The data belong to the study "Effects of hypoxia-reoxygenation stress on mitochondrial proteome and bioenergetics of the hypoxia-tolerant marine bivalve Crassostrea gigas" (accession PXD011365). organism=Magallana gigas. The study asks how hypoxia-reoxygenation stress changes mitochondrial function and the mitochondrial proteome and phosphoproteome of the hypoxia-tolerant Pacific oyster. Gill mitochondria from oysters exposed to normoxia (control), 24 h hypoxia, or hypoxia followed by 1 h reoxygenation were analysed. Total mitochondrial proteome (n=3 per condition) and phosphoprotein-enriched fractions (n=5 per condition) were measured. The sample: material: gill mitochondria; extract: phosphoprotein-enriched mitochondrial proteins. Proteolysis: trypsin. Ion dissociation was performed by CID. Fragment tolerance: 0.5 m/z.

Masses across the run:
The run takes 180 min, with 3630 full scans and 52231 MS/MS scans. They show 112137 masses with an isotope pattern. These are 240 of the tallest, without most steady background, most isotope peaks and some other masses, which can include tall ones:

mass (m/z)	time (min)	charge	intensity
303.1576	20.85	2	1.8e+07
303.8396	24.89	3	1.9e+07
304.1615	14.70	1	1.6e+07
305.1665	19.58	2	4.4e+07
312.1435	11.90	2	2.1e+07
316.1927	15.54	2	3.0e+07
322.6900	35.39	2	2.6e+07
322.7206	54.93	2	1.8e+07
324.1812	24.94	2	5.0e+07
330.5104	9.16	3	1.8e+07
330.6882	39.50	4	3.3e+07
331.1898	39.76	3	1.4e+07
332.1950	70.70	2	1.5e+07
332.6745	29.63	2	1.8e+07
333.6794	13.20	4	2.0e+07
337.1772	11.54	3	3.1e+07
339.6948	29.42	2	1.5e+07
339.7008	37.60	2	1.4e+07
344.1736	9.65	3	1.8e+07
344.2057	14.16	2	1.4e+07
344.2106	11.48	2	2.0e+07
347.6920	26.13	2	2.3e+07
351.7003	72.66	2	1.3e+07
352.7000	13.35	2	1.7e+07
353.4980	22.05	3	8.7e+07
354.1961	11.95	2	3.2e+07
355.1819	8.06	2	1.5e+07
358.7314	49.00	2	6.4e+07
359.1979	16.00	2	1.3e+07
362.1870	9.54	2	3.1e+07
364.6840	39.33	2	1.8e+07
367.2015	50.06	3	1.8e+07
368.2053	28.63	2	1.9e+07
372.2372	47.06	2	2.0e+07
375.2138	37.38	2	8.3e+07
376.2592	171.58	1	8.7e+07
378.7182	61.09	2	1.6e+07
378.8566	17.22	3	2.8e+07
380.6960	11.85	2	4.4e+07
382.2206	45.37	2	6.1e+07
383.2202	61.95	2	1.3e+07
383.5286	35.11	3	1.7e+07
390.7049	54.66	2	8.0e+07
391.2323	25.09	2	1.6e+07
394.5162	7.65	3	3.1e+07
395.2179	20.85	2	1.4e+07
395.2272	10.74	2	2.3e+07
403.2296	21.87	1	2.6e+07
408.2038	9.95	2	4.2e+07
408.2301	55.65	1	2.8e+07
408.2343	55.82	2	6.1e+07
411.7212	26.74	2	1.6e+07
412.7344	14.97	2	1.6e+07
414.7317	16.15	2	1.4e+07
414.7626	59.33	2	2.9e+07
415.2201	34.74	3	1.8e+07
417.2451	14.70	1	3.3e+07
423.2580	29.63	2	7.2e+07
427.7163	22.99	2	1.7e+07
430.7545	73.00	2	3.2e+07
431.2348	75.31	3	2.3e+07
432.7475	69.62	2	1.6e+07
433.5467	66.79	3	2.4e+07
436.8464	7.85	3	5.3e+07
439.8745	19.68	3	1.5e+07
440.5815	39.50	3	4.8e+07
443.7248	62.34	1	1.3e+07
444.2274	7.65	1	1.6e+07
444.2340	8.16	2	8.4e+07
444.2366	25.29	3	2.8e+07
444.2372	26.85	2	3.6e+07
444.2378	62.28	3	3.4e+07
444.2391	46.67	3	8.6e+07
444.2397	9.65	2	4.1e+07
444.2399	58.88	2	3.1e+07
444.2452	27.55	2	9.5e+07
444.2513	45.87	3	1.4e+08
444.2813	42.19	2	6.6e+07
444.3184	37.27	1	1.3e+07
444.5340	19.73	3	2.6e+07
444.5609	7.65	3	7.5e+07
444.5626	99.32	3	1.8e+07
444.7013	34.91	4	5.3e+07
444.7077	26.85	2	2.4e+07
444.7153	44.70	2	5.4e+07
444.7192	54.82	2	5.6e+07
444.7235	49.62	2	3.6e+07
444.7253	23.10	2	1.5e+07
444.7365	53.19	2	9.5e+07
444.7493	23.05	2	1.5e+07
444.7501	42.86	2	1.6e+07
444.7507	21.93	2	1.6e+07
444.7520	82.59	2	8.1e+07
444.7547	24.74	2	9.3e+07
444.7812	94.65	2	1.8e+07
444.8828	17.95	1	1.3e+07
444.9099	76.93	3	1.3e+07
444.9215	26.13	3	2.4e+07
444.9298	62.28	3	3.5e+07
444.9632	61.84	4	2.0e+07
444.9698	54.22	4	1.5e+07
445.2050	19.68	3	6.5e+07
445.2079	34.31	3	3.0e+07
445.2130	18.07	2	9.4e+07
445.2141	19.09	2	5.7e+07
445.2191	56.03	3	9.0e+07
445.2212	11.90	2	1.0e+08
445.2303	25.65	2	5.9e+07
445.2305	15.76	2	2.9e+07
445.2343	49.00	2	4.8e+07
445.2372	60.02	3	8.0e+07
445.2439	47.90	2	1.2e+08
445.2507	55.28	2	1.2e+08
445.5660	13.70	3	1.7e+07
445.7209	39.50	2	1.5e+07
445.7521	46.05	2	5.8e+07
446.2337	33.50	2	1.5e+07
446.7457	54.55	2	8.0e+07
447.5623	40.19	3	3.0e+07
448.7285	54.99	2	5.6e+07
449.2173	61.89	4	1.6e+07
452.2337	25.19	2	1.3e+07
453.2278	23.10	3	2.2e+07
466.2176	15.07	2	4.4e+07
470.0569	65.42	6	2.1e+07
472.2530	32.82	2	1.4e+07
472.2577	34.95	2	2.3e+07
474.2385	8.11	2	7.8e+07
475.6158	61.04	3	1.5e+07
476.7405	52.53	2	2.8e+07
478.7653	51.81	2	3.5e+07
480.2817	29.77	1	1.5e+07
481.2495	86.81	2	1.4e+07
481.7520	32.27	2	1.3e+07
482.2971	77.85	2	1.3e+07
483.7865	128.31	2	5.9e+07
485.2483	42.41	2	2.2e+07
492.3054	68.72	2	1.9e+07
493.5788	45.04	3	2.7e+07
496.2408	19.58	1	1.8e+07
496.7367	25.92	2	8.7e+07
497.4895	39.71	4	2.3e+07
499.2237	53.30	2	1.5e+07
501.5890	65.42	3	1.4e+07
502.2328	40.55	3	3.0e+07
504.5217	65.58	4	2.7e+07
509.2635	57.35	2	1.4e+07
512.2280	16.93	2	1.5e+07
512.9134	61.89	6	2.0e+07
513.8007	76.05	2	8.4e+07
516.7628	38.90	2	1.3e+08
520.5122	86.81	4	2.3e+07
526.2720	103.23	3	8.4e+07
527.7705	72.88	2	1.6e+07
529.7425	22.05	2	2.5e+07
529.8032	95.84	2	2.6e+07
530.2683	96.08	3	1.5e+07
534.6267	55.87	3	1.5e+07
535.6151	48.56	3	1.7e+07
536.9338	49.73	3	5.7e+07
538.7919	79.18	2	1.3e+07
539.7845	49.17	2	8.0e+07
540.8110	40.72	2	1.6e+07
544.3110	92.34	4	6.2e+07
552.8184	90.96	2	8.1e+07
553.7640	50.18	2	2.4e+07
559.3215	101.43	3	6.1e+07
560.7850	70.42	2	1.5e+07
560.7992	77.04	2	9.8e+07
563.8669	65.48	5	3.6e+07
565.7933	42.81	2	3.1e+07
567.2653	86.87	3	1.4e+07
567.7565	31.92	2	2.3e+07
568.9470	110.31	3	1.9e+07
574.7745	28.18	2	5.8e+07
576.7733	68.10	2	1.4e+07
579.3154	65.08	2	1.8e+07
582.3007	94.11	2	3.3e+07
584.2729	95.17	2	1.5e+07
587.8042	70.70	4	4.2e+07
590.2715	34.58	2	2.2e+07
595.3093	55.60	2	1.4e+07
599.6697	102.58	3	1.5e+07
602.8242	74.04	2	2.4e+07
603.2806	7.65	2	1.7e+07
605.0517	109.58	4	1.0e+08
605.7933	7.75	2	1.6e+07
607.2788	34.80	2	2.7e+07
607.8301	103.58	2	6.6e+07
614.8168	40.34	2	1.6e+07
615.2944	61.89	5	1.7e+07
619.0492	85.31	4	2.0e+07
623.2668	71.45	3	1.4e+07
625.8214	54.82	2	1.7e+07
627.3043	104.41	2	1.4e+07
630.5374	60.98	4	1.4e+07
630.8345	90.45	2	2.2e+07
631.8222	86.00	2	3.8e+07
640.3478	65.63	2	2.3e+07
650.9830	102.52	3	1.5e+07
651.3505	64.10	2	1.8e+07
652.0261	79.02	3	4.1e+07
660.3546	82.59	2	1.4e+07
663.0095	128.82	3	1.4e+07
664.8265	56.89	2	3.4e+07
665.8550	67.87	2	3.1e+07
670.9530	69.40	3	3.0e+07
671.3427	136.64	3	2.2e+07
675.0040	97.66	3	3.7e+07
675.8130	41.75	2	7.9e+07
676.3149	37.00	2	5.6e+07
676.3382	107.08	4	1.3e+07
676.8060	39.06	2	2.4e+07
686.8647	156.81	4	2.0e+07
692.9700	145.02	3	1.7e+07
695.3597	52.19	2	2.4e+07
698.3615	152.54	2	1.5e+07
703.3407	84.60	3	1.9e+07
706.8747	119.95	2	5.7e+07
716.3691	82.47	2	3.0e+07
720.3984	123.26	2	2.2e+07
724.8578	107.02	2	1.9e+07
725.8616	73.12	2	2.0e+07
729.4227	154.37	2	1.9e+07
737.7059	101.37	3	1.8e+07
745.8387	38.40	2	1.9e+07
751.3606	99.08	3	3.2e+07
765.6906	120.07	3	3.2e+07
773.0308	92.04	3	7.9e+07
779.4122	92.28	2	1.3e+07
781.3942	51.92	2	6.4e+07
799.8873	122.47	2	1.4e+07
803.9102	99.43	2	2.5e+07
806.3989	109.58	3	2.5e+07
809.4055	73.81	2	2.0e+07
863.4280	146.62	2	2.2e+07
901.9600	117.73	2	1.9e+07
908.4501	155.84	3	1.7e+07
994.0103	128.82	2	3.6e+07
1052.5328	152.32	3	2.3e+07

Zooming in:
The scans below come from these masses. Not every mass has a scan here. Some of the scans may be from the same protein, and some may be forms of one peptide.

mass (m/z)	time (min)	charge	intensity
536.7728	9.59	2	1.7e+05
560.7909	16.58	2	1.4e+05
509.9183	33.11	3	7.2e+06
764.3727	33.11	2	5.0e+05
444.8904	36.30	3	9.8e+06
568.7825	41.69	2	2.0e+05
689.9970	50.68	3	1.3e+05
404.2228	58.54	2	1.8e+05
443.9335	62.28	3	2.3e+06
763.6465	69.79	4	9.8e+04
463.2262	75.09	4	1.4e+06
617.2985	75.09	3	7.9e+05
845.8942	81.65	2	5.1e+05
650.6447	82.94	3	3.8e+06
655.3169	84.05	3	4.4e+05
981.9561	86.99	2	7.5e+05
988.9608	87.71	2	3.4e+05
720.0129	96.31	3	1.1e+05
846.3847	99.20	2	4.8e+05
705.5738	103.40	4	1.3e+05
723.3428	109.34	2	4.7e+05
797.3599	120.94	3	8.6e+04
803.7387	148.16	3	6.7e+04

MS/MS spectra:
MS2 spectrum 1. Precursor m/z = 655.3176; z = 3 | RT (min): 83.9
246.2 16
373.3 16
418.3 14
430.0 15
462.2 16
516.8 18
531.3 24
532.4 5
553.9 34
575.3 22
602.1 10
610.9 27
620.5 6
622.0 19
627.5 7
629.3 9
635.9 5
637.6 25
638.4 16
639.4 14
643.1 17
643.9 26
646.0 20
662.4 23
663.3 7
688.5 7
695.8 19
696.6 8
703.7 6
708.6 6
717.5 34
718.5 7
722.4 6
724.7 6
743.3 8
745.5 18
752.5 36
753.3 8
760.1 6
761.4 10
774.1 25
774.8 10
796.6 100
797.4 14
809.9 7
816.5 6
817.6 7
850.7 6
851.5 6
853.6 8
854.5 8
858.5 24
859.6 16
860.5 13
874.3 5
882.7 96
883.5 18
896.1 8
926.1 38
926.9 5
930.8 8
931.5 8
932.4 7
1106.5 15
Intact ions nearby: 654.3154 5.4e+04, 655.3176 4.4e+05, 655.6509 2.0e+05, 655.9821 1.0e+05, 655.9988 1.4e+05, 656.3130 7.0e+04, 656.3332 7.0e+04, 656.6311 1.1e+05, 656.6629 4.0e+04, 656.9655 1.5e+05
Best candidate: LSGDPDHPIC(pam)PVMLGDAR (90%)
Peak labels: 796.6 -> y14++; 882.7 -> y16++; 926.1 -> y17++; 717.5 -> b13++; 553.9 -> b10++; 774.1 -> b14++; 858.5 -> y8; 531.3 -> y5; 662.4 -> y6; 622.0 -> y11++; 516.8 -> y9++; 246.2 -> y2; 373.3 -> b4; 859.6 -> y8 iso1; 430.0 -> y8++; 1106.5 -> b10; 418.3 -> y4; 761.4 -> y7; 743.3 -> y7-H2O; 663.3 -> y6 iso1; 722.4 -> b7; 532.4 -> y5 iso1

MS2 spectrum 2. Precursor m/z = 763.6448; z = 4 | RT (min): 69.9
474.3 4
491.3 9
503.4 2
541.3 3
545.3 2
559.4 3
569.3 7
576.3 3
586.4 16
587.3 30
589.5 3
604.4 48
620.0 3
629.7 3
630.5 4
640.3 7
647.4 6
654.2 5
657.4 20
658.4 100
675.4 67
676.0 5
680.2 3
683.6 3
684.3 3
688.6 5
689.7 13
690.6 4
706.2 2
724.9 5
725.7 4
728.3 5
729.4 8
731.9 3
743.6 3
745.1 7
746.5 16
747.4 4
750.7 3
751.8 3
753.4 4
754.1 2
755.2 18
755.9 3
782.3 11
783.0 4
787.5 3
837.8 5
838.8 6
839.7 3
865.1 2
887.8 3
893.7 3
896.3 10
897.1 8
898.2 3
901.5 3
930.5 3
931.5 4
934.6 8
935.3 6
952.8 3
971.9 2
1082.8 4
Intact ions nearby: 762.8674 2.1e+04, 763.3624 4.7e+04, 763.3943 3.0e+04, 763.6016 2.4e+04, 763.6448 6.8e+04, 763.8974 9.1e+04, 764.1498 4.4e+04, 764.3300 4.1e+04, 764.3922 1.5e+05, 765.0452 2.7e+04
Best candidate: KIYQNIQDGSLDLN(deam)AAESGVQHKPATPR (35%)
Peak labels: 689.7 -> y13++; 782.3 -> y15++; 896.3 -> y17++; 934.6 -> y8; 647.4 -> b5; 541.3 -> y5

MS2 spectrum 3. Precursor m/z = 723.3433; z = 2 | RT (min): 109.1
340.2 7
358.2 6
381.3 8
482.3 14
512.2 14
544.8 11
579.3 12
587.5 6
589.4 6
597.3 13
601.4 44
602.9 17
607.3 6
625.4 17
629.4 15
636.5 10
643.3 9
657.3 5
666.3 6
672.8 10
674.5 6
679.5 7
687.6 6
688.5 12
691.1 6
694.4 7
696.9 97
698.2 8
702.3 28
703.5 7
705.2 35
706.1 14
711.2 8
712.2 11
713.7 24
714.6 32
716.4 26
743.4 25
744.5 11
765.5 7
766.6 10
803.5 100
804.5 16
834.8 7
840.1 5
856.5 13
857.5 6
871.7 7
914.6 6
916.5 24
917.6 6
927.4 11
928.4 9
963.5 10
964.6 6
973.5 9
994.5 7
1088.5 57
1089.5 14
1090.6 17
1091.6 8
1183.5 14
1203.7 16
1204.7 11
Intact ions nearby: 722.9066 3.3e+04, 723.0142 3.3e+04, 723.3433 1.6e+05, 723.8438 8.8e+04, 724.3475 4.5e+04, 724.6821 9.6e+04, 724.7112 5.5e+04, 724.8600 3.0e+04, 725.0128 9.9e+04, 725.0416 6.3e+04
Best candidate: EDIN(deam)GISSFTFSK (99%)
Peak labels: 803.5 -> y7; 1088.5 -> y10; 601.4 -> y11++; 714.6 -> parent-H2O++; 716.4 -> y6; 916.5 -> y8; 625.4 -> b6-H2O; 804.5 -> y7 iso1; 629.4 -> y5; 482.3 -> y4; 1089.5 -> y10 iso1; 512.2 -> b5-H2O; 544.8 -> y10++; 643.3 -> b6; 973.5 -> y9; 381.3 -> y3; 340.2 -> b3-H2O; 358.2 -> b3; 917.6 -> y8 iso1

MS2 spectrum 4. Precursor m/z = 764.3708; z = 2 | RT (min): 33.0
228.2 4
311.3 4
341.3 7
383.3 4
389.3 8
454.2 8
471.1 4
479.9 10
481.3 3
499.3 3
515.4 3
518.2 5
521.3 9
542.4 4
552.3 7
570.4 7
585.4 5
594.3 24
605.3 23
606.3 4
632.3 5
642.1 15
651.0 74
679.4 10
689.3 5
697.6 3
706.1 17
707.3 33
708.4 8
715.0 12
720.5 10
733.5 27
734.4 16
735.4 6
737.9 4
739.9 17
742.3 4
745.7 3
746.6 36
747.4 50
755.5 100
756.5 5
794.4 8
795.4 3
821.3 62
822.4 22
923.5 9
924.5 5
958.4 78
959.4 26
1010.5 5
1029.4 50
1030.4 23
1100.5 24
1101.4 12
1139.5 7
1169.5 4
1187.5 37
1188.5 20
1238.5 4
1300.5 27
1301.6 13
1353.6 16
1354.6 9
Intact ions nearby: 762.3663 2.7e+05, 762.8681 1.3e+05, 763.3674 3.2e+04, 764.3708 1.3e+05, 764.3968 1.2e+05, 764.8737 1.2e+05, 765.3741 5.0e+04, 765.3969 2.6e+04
Best candidate: unknown

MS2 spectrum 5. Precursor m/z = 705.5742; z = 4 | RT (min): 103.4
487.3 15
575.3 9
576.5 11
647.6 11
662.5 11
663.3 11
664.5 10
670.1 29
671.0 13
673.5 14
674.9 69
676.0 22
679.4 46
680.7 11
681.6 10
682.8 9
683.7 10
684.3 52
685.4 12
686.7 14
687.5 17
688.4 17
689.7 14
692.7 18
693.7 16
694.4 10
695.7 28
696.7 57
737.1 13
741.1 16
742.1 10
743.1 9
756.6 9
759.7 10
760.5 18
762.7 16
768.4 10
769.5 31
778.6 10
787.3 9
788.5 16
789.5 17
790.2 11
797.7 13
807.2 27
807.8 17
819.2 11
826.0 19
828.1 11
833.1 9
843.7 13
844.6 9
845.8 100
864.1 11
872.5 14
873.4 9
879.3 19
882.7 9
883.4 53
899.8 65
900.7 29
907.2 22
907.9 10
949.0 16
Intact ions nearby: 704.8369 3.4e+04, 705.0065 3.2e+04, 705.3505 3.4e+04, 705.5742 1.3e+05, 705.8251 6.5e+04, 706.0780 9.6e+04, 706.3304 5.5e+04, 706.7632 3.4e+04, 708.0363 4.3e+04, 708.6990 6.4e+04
Best candidate: LADKYNAM(ox)VFIDEC(cam)HGTGFFGPTGR (90%)
Peak labels: 899.8 -> y16++; 769.5 -> y14++; 826.0 -> y15++; 949.0 -> y17++; 487.3 -> y5; 647.6 -> y12++

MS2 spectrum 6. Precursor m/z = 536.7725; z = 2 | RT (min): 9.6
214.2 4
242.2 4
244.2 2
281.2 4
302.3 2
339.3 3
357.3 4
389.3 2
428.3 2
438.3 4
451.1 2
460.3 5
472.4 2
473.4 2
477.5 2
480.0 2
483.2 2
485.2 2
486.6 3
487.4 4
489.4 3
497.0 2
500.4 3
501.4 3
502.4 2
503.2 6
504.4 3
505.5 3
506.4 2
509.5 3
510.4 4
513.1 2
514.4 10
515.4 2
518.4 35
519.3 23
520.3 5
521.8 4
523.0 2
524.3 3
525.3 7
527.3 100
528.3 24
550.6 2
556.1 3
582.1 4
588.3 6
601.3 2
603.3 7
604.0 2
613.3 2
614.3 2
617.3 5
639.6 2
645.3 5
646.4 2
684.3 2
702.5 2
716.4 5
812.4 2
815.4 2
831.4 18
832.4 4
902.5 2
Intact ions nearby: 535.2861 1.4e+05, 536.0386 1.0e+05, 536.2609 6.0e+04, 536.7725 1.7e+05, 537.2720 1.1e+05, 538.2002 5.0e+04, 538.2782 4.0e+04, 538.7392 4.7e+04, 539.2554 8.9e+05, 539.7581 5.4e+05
Best candidate: (cam)-IADAGQAQNK (70%)
Peak labels: 527.3 -> parent-H2O++; 831.4 -> y8; 588.3 -> y5; 645.3 -> y6; 460.3 -> y4; 716.4 -> y7; 242.2 -> b2; 832.4 -> y8 iso1; 214.2 -> a2; 357.3 -> b3; 339.3 -> b3-H2O; 389.3 -> y3; 613.3 -> b6; 902.5 -> y9; 244.2 -> y2-NH3; 428.3 -> b4; 812.4 -> b8; 646.4 -> y6 iso1

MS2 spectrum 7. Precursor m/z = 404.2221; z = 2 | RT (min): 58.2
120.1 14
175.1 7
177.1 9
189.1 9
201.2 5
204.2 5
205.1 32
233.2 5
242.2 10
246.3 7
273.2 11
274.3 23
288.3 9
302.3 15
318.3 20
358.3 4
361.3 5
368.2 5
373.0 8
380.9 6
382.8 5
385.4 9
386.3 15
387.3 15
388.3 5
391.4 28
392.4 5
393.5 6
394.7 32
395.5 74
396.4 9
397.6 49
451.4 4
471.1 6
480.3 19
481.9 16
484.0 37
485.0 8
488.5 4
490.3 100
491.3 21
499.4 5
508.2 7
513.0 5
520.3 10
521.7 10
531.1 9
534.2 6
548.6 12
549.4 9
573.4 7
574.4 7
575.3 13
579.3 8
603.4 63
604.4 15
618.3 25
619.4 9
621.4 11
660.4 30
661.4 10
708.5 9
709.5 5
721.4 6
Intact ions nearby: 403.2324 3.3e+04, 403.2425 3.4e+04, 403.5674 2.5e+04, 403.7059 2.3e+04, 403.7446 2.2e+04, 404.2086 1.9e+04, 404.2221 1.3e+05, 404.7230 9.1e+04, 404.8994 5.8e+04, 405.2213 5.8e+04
Best candidate: FGLSEVR (75%)
Peak labels: 490.3 -> y4; 395.5 -> parent-H2O++; 603.4 -> y5; 205.1 -> b2; 660.4 -> y6; 274.3 -> y2; 491.3 -> y4 iso1; 318.3 -> b3; 302.3 -> y5++; 604.4 -> y5 iso1; 661.4 -> y6 iso1; 177.1 -> a2; 175.1 -> y1; 534.2 -> b5

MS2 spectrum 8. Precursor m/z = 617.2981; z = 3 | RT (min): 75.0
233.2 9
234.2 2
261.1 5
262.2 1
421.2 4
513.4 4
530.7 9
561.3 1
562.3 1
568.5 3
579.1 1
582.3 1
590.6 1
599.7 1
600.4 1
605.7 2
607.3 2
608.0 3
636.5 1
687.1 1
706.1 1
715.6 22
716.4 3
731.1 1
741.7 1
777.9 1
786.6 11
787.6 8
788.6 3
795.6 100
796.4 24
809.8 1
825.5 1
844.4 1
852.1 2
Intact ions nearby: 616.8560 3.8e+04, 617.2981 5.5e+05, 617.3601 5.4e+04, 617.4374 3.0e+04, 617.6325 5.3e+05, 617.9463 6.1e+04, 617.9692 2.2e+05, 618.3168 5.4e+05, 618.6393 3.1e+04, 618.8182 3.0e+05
Best candidate: FIC(cam)GTMDIHKELEEK (99%)
Peak labels: 795.6 -> y13++; 715.6 -> y12++; 786.6 -> y13-H2O++; 530.7 -> y13+++; 233.2 -> a2; 261.1 -> b2; 513.4 -> y8++; 421.2 -> b3

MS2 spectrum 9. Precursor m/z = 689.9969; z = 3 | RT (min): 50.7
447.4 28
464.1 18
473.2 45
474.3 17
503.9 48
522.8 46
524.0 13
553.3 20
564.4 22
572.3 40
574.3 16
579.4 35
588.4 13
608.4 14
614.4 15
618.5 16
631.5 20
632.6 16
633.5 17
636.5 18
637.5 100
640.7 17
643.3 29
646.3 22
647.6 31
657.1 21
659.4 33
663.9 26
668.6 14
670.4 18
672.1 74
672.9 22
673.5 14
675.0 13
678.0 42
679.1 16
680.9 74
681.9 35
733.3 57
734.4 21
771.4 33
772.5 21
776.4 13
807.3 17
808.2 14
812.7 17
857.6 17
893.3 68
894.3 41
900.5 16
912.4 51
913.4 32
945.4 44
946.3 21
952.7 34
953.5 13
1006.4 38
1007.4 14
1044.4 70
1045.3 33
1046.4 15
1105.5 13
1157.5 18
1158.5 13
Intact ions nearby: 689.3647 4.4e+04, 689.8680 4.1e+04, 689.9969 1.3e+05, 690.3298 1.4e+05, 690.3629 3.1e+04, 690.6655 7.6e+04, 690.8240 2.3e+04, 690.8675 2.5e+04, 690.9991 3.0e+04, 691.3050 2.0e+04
Best candidate: EPQGNNHSVVIC(cam)SEEQLK (90%)
Peak labels: 893.3 -> y7; 733.3 -> y6; 503.9 -> y8++; 894.3 -> y7 iso1; 1006.4 -> y8; 447.4 -> y7++; 646.3 -> y5 or y11++; 734.4 -> y6 iso1; 553.3 -> y9++; 857.6 -> y15++; 668.6 -> b12++; 1007.4 -> y8 iso1; 776.4 -> b14++; 1105.5 -> y9; 588.4 -> b11++

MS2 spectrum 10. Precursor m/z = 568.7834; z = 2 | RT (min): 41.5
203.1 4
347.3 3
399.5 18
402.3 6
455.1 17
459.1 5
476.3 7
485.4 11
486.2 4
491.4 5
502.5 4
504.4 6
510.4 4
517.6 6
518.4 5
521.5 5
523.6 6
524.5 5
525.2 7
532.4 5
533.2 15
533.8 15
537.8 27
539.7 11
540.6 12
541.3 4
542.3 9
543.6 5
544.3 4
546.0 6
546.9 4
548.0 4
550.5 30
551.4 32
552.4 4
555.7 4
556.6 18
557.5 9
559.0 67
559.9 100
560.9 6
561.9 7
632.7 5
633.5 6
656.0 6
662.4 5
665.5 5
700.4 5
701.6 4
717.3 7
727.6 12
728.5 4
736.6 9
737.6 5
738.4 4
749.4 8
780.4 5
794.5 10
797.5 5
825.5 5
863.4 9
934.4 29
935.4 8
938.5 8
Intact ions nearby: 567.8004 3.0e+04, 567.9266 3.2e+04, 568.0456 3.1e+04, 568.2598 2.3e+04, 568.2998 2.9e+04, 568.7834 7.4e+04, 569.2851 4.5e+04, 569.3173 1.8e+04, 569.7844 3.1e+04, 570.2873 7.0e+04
Best candidate: TTANSWETVK (99%)
Peak labels: 559.9 -> parent-H2O++; 934.4 -> y8; 863.4 -> y7; 749.4 -> y6; 935.4 -> y8 iso1; 476.3 -> y4; 662.4 -> y5; 203.1 -> b2; 347.3 -> y3

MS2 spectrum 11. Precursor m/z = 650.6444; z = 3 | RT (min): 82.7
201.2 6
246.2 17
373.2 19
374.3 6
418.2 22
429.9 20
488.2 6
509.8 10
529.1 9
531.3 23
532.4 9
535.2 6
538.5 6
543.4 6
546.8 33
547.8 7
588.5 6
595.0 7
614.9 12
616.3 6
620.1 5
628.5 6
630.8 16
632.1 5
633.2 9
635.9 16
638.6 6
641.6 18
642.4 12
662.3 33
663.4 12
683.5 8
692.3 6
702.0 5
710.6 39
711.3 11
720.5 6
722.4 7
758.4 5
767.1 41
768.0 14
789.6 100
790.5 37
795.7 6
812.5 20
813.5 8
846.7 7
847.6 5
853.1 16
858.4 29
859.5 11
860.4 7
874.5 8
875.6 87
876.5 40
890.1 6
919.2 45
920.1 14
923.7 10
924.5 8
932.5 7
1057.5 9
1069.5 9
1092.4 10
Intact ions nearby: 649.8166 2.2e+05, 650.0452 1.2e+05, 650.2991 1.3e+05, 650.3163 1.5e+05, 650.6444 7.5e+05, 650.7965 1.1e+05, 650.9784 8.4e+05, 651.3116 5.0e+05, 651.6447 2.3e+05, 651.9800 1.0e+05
Relative to scan 1, this peptide measures about 14.02 Da lighter. Recurring here: that scan's b4, b7, y2, y4, y5, y6, y8 and y8++. Shifted by that mass, divided by the ion's charge: that scan's b10 to 1092.4, b10++ to 546.8, b13++ to 710.6, b14++ to 767.1, y9++ to 509.8.
Best candidate: LSGDPDHPIC(cam)PVMLGDAR (99%)
Peak labels: 789.6 -> y14++; 875.6 -> y16++; 919.2 -> y17++; 767.1 -> b14++; 710.6 -> b13++; 546.8 -> b10++; 662.3 -> y6; 858.4 -> y8; 531.3 -> y5; 418.2 -> y4; 429.9 -> y8++; 373.2 -> b4; 246.2 -> y2; 853.1 -> b16++; 635.9 -> b12-H2O++; 663.4 -> y6 iso1; 614.9 -> y11++; 859.5 -> y8 iso1; 1092.4 -> b10; 509.8 -> y9++; 532.4 -> y5 iso1; 683.5 -> y12++; 932.5 -> b9; 722.4 -> b7; 795.7 -> b15++; 374.3 -> b4 iso1; 201.2 -> b2

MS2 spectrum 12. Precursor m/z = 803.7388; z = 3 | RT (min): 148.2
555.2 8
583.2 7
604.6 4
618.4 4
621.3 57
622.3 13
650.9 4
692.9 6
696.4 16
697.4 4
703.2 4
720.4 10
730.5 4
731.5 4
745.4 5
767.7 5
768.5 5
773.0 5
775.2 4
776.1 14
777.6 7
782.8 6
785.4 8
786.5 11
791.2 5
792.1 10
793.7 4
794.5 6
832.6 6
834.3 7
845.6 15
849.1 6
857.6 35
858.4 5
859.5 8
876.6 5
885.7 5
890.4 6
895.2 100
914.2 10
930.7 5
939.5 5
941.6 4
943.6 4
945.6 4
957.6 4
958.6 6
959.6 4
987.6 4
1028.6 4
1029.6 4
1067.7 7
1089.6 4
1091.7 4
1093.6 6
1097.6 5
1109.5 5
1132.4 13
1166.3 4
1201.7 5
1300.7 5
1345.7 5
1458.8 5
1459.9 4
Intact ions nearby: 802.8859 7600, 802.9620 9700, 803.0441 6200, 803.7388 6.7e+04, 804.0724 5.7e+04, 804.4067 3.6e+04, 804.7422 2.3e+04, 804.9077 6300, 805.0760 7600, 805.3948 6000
Best candidate: LLDQIIYQDVVM(ox)QNVPDDFK (99%)
Peak labels: 895.2 -> b15++; 621.3 -> y5; 857.6 -> y14++; 696.4 -> b6; 845.6 -> b14++; 776.1 -> y13++; 622.3 -> y5 iso1; 1132.4 -> b19++; 720.4 -> y6; 914.2 -> y15++; 859.5 -> b7; 834.3 -> y7; 1109.5 -> y9; 1201.7 -> b10; 1300.7 -> b11; 697.4 -> b6 iso1; 650.9 -> b11++; 987.6 -> b8

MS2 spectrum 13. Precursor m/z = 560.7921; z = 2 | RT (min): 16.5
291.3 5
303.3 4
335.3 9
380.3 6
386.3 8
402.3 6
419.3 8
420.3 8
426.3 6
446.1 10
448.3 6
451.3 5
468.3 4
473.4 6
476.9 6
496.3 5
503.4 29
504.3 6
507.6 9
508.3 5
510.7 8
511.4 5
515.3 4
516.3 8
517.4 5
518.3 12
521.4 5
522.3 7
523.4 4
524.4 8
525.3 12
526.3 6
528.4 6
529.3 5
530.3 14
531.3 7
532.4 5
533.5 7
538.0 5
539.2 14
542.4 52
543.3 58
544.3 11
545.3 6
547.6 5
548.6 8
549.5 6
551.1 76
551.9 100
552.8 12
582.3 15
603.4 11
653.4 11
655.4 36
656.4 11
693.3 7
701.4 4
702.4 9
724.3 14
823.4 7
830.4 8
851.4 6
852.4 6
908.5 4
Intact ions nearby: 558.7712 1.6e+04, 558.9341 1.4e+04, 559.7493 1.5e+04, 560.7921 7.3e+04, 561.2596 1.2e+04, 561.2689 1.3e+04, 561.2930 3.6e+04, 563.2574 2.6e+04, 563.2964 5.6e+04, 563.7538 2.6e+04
Best candidate: (pyro)-QGPSIHVQGSK (98%)
Peak labels: 551.9 -> parent-H2O++; 655.4 -> y6; 518.3 -> y5; 603.4 -> b6; 656.4 -> y6 iso1; 702.4 -> b7; 335.3 -> b4-H2O; 419.3 -> y4; 830.4 -> b8; 448.3 -> b5-H2O; 402.3 -> y4-NH3; 291.3 -> y3

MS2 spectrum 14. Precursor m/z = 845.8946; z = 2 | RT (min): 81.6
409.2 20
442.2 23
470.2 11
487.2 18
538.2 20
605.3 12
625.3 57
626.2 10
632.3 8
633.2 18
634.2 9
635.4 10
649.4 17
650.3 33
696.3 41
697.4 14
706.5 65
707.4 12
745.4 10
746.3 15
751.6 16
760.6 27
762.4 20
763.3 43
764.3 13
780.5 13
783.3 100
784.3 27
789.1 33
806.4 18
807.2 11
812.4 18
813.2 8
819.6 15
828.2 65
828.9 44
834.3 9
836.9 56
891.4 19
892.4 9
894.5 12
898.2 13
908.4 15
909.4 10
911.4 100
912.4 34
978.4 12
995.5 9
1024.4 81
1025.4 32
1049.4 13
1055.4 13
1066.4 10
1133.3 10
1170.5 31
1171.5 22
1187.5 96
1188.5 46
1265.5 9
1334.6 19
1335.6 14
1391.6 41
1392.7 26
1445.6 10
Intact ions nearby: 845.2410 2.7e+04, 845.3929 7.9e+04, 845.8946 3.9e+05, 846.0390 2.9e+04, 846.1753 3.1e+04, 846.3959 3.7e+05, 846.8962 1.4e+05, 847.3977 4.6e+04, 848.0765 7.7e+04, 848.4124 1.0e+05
Best candidate: NGQGFYLQSASEYAR (99%)
Peak labels: 783.3 -> y7; 911.4 -> y8; 1187.5 -> y10; 1024.4 -> y9; 625.3 -> y5; 836.9 -> parent-H2O++; 1188.5 -> y10 iso1; 763.3 -> b7-NH3; 1391.6 -> y12; 696.3 -> y6; 912.4 -> y8 iso1; 789.1 -> y14++; 650.3 -> b6-NH3; 1025.4 -> y9 iso1; 760.6 -> y13++; 784.3 -> y7 iso1; 1392.7 -> y12 iso1; 538.2 -> y4; 762.4 -> b7-H2O; 409.2 -> y3; 891.4 -> b8-NH3; 1334.6 -> y11; 487.2 -> b5-NH3; 908.4 -> b8; 1335.6 -> y11 iso1; 697.4 -> y6 iso1; 764.3 -> b7-NH3 iso1; 1049.4 -> b10-NH3; 978.4 -> b9-NH3; 909.4 -> b8 iso1; 626.2 -> y5 iso1; 1066.4 -> b10; 1445.6 -> b13; 892.4 -> b8-NH3 iso1; 995.5 -> b9; 1265.5 -> b12-NH3

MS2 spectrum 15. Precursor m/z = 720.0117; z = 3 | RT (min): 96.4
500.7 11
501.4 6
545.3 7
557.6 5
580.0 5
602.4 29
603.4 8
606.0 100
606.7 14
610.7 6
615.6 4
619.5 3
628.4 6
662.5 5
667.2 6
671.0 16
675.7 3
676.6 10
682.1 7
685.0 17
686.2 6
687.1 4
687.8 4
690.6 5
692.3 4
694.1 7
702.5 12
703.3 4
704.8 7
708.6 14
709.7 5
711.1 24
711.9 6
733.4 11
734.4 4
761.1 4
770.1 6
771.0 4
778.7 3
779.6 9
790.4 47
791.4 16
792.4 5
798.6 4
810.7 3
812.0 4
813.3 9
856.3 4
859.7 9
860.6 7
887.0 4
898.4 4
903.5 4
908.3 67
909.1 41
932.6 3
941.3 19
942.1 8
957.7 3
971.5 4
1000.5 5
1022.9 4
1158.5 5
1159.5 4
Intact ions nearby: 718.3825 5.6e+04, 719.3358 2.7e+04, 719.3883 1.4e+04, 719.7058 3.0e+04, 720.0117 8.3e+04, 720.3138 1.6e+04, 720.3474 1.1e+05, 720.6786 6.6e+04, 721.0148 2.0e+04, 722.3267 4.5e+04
Best candidate: WKEEINEDNPLGMGGEIAR (99%)
Peak labels: 790.4 -> y8; 602.4 -> y6; 685.0 -> b11++; 791.4 -> y8 iso1; 671.0 -> y13-H2O++; 500.7 -> y10++; 733.4 -> y7; 603.4 -> y6 iso1; 1158.5 -> b9; 1000.5 -> y10; 903.5 -> y9; 1159.5 -> b9 iso1; 734.4 -> y7 iso1

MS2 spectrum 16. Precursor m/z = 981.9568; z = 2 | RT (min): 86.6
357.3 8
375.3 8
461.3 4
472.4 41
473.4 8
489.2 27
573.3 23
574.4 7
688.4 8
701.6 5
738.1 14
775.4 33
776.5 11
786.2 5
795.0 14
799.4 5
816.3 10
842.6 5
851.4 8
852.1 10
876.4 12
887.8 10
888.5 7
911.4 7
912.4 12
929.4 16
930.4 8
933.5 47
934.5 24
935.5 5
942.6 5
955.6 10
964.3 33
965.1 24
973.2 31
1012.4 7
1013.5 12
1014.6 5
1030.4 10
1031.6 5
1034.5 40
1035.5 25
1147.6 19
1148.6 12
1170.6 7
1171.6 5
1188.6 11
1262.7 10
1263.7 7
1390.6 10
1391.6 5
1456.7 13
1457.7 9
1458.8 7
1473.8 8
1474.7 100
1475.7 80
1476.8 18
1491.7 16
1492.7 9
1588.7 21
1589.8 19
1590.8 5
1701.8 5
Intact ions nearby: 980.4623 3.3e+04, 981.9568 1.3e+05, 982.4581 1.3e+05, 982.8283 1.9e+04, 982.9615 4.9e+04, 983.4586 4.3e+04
Best candidate: C(cam)TLNPDDLTGTSDTPISR (99%)
Peak labels: 1474.7 -> y14; 1475.7 -> y14 iso1; 933.5 -> y9; 472.4 -> y4; 1034.5 -> y10; 775.4 -> y7; 973.2 -> parent-H2O++; 489.2 -> b4; 1035.5 -> y10 iso1; 934.5 -> y9 iso1; 573.3 -> y5; 1588.7 -> y15 or b15; 1147.6 -> y11; 929.4 -> b8; 1491.7 -> b14; 738.1 -> y14++; 795.0 -> y15++; 1456.7 -> y14-H2O; 876.4 -> y8; 912.4 -> b8-NH3; 1148.6 -> y11 iso1; 1013.5 -> b9-NH3; 776.5 -> y7 iso1; 1188.6 -> b11; 816.3 -> b7; 1030.4 -> b9; 1262.7 -> y12; 1390.6 -> b13; 1492.7 -> b14 iso1; 688.4 -> y6; 851.4 -> y16++; 357.3 -> y3-H2O or b3-H2O; 375.3 -> y3 or b3; 930.4 -> b8 iso1; 473.4 -> y4 iso1; 1263.7 -> y12 iso1; 911.4 -> b8-H2O; 1012.4 -> b9-H2O; 1170.6 -> b11-H2O; 799.4 -> b7-NH3; 1391.6 -> b13 iso1; 842.6 -> y16-H2O++; 1014.6 -> b9-NH3 iso1; 1031.6 -> b9 iso1; 461.3 -> a4

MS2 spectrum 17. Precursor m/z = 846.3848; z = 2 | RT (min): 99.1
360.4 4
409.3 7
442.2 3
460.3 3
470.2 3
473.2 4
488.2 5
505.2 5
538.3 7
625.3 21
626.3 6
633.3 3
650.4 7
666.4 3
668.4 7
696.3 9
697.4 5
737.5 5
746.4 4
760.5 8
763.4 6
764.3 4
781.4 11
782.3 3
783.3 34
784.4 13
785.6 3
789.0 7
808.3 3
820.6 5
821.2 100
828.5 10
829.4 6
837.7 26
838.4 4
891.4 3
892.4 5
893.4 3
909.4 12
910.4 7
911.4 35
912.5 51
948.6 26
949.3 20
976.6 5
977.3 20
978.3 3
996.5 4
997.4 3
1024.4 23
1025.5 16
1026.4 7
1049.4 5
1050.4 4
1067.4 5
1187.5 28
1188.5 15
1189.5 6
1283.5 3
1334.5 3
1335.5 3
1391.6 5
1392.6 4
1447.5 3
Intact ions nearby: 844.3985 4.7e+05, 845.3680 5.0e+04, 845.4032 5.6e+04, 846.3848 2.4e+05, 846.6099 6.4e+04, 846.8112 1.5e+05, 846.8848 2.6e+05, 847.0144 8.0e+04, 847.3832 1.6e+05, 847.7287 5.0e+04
Against scan 14, the neutral mass is about 0.98 Da heavier. The peaks in common include scan 14's y6, y7, y8, y9, y10, y12, y13++ and y14++.
Best candidate: N(deam)GQGFYLQSASEYAR (95%)
Peak labels: 911.4 -> y8; 783.3 -> y7; 1187.5 -> y10; 837.7 -> parent-H2O++; 1024.4 -> y9; 625.3 -> y5; 1025.5 -> y9 iso1; 1188.5 -> y10 iso1; 784.4 -> y7 iso1; 909.4 -> b8; 781.4 -> b7; 696.3 -> y6; 760.5 -> y13++; 789.0 -> y14++; 409.3 -> y3; 910.4 -> b8 iso1; 668.4 -> b6; 650.4 -> b6-H2O; 538.3 -> y4; 763.4 -> b7-H2O; 626.3 -> y5 iso1; 697.4 -> y6 iso1; 1391.6 -> y12; 505.2 -> b5; 1067.4 -> b10; 892.4 -> b8-NH3; 488.2 -> b5-NH3; 1049.4 -> b10-H2O; 1392.6 -> y12 iso1; 996.5 -> b9; 1283.5 -> b12; 782.3 -> b7 iso1; 997.4 -> b9 iso1; 891.4 -> b8-H2O

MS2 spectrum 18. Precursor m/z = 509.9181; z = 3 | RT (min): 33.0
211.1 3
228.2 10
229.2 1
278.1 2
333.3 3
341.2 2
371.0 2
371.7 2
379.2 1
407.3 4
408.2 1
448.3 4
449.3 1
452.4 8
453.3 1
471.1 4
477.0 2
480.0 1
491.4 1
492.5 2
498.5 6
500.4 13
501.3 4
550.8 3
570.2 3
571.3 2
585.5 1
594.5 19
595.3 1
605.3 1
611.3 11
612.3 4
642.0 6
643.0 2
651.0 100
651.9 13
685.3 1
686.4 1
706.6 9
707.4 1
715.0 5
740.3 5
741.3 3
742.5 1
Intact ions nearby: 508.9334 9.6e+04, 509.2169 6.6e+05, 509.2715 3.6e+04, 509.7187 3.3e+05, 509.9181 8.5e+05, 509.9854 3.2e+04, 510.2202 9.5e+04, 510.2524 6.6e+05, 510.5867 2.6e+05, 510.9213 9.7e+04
Best candidate: none found

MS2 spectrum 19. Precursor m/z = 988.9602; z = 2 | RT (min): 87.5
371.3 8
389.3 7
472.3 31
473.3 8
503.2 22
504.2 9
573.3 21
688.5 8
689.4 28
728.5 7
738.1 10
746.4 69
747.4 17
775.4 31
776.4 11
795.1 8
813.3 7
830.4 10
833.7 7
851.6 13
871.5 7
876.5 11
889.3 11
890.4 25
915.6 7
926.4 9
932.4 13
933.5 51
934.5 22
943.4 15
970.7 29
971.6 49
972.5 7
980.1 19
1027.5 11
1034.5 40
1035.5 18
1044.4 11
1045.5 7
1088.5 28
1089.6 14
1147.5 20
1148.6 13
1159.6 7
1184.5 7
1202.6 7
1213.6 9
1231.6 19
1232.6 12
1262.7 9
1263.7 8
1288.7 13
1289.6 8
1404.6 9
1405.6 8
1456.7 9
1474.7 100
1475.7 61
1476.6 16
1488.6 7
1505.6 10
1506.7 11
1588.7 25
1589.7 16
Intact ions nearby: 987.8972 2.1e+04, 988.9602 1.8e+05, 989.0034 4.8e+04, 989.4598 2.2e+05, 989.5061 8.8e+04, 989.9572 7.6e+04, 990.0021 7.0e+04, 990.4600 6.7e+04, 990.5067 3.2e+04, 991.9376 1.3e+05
Compared with scan 16, the neutral mass is about 14.01 Da heavier. The peaks in common include that scan's y9, y10, y11, y12, y14, y14++, y15++ and y16++. Shifted by that mass: that scan's b4 to 503.2, b7 to 830.4, b8 to 943.4, b9 to 1044.4, b11 to 1202.6.
Best candidate: C(pam)TLNPDDLTGTSDTPISR (70%)
Peak labels: 1474.7 -> y14; 1475.7 -> y14 iso1; 933.5 -> y9; 1034.5 -> y10; 472.3 -> y4; 775.4 -> y7; 689.4 -> y13++; 1588.7 -> y15; 934.5 -> y9 iso1; 503.2 -> b4; 573.3 -> y5; 1147.5 -> y11; 980.1 -> parent-H2O++; 1035.5 -> y10 iso1; 1589.7 -> y15 iso1; 943.4 -> b8; 851.6 -> y16++; 1148.6 -> y11 iso1; 776.4 -> y7 iso1; 1506.7 -> b14 iso1; 876.5 -> y8; 1044.4 -> b9; 1027.5 -> b9-NH3; 1505.6 -> b14; 830.4 -> b7; 738.1 -> y14++; 1404.6 -> b13; 926.4 -> b8-NH3; 504.2 -> b4 iso1; 1262.7 -> y12; 1456.7 -> y14-H2O; 1263.7 -> y12 iso1; 688.5 -> y6; 795.1 -> y15++; 371.3 -> b3-H2O; 473.3 -> y4 iso1; 1405.6 -> b13 iso1; 1045.5 -> b9 iso1; 389.3 -> b3; 1488.6 -> b14-NH3; 813.3 -> b7-NH3; 1202.6 -> b11; 1184.5 -> b11-H2O

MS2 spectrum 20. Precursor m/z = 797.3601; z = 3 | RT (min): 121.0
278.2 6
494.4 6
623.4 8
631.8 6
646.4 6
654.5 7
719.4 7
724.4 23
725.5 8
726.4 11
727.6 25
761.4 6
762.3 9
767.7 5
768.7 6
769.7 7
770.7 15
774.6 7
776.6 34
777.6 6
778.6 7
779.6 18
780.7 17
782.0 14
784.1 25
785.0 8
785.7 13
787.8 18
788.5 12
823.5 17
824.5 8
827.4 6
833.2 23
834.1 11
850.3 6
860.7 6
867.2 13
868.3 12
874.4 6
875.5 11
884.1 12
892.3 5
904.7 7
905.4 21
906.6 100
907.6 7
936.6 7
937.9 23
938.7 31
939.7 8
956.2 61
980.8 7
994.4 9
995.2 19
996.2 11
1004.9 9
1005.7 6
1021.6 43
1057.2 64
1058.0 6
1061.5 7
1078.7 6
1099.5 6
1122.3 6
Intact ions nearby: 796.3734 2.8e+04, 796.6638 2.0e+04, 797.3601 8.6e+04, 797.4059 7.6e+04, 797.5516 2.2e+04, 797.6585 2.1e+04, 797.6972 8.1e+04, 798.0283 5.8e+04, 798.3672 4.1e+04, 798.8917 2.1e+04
Best candidate: YNAMVFIDEC(pam)HGTGFFGPTGR (65%)
Peak labels: 906.6 -> y16++; 1057.2 -> y19++; 956.2 -> y17++; 1021.6 -> y18++; 776.6 -> y14++; 833.2 -> y15++; 726.4 -> b6 or b12++; 654.5 -> y12++; 278.2 -> b2

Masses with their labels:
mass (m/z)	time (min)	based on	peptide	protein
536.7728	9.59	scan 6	(cam)-IADAGQAQNK (uncertain)	Lethal(2) giant larvae protein-like protein 1 (A0A8W8IU92), if the peptide is right
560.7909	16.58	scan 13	(pyro)-QGPSIHVQGSK	2-amino-3-ketobutyrate coenzyme A ligase, mitochondrial (A0A8W8N4Y9)
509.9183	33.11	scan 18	not assigned	-
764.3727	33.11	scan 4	not assigned	-
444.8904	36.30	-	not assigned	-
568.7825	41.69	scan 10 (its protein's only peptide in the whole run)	TTANSWETVK	Uncharacterized protein (K1QJ93) (rests on one peptide)
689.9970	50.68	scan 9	EPQGNNHSVVIC(cam)SEEQLK	Lethal(2) giant larvae protein-like protein 1 (A0A8W8IU92)
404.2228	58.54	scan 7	FGLSEVR (uncertain)	Coiled-coil domain-containing protein 51 (A0A8W8LXY5), if the peptide is right
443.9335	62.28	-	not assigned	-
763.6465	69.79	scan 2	KIYQNIQDGSLDLN(deam)AAESGVQHKPATPR (only a guess)	Ras-related protein Rab-14 (K1QC78), if the peptide is right
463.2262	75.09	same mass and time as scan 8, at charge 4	FIC(cam)GTMDIHKELEEK	2-amino-3-ketobutyrate coenzyme A ligase, mitochondrial (A0A8W8N4Y9)
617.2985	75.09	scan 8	FIC(cam)GTMDIHKELEEK	2-amino-3-ketobutyrate coenzyme A ligase, mitochondrial (A0A8W8N4Y9)
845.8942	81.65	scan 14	NGQGFYLQSASEYAR	Lethal(2) giant larvae protein-like protein 1 (A0A8W8IU92)
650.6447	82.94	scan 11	LSGDPDHPIC(cam)PVMLGDAR	2-amino-3-ketobutyrate coenzyme A ligase, mitochondrial (A0A8W8N4Y9)
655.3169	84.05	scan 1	LSGDPDHPIC(pam)PVMLGDAR	2-amino-3-ketobutyrate coenzyme A ligase, mitochondrial (A0A8W8N4Y9)
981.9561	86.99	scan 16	C(cam)TLNPDDLTGTSDTPISR	Lethal(2) giant larvae protein-like protein 1 (A0A8W8IU92)
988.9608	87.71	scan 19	C(pam)TLNPDDLTGTSDTPISR (uncertain)	Lethal(2) giant larvae protein-like protein 1 (A0A8W8IU92), if the peptide is right
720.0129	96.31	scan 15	WKEEINEDNPLGMGGEIAR	Ubiquitin carboxyl-terminal hydrolase (A0A8W8LRZ2)
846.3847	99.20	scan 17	N(deam)GQGFYLQSASEYAR	Lethal(2) giant larvae protein-like protein 1 (A0A8W8IU92)
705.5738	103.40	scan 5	LADKYNAM(ox)VFIDEC(cam)HGTGFFGPTGR	2-amino-3-ketobutyrate coenzyme A ligase, mitochondrial (A0A8W8N4Y9)
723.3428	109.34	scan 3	EDIN(deam)GISSFTFSK	Lethal(2) giant larvae protein-like protein 1 (A0A8W8IU92)
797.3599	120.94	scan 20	YNAMVFIDEC(pam)HGTGFFGPTGR (uncertain)	2-amino-3-ketobutyrate coenzyme A ligase, mitochondrial (A0A8W8N4Y9), if the peptide is right
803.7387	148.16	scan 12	LLDQIIYQDVVM(ox)QNVPDDFK	Lethal(2) giant larvae protein-like protein 1 (A0A8W8IU92)

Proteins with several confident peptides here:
- Scans 1, 5, 8, 11 and 13: 4 peptides of 2-amino-3-ketobutyrate coenzyme A ligase, mitochondrial (A0A8W8N4Y9, Magallana gigas). These scans cover residues 55-65, 105-119, 221-245 and 342-359 of its 421 residues. Scan 20 may belong here too.
- Scans 3, 9, 12, 14, 16 and 17: 5 peptides of Lethal(2) giant larvae protein-like protein 1 (A0A8W8IU92, Magallana gigas). These scans cover residues 163-182, 624-641, 808-825 and 898-925 of its 1120 residues. Scans 6 and 19 may belong here too.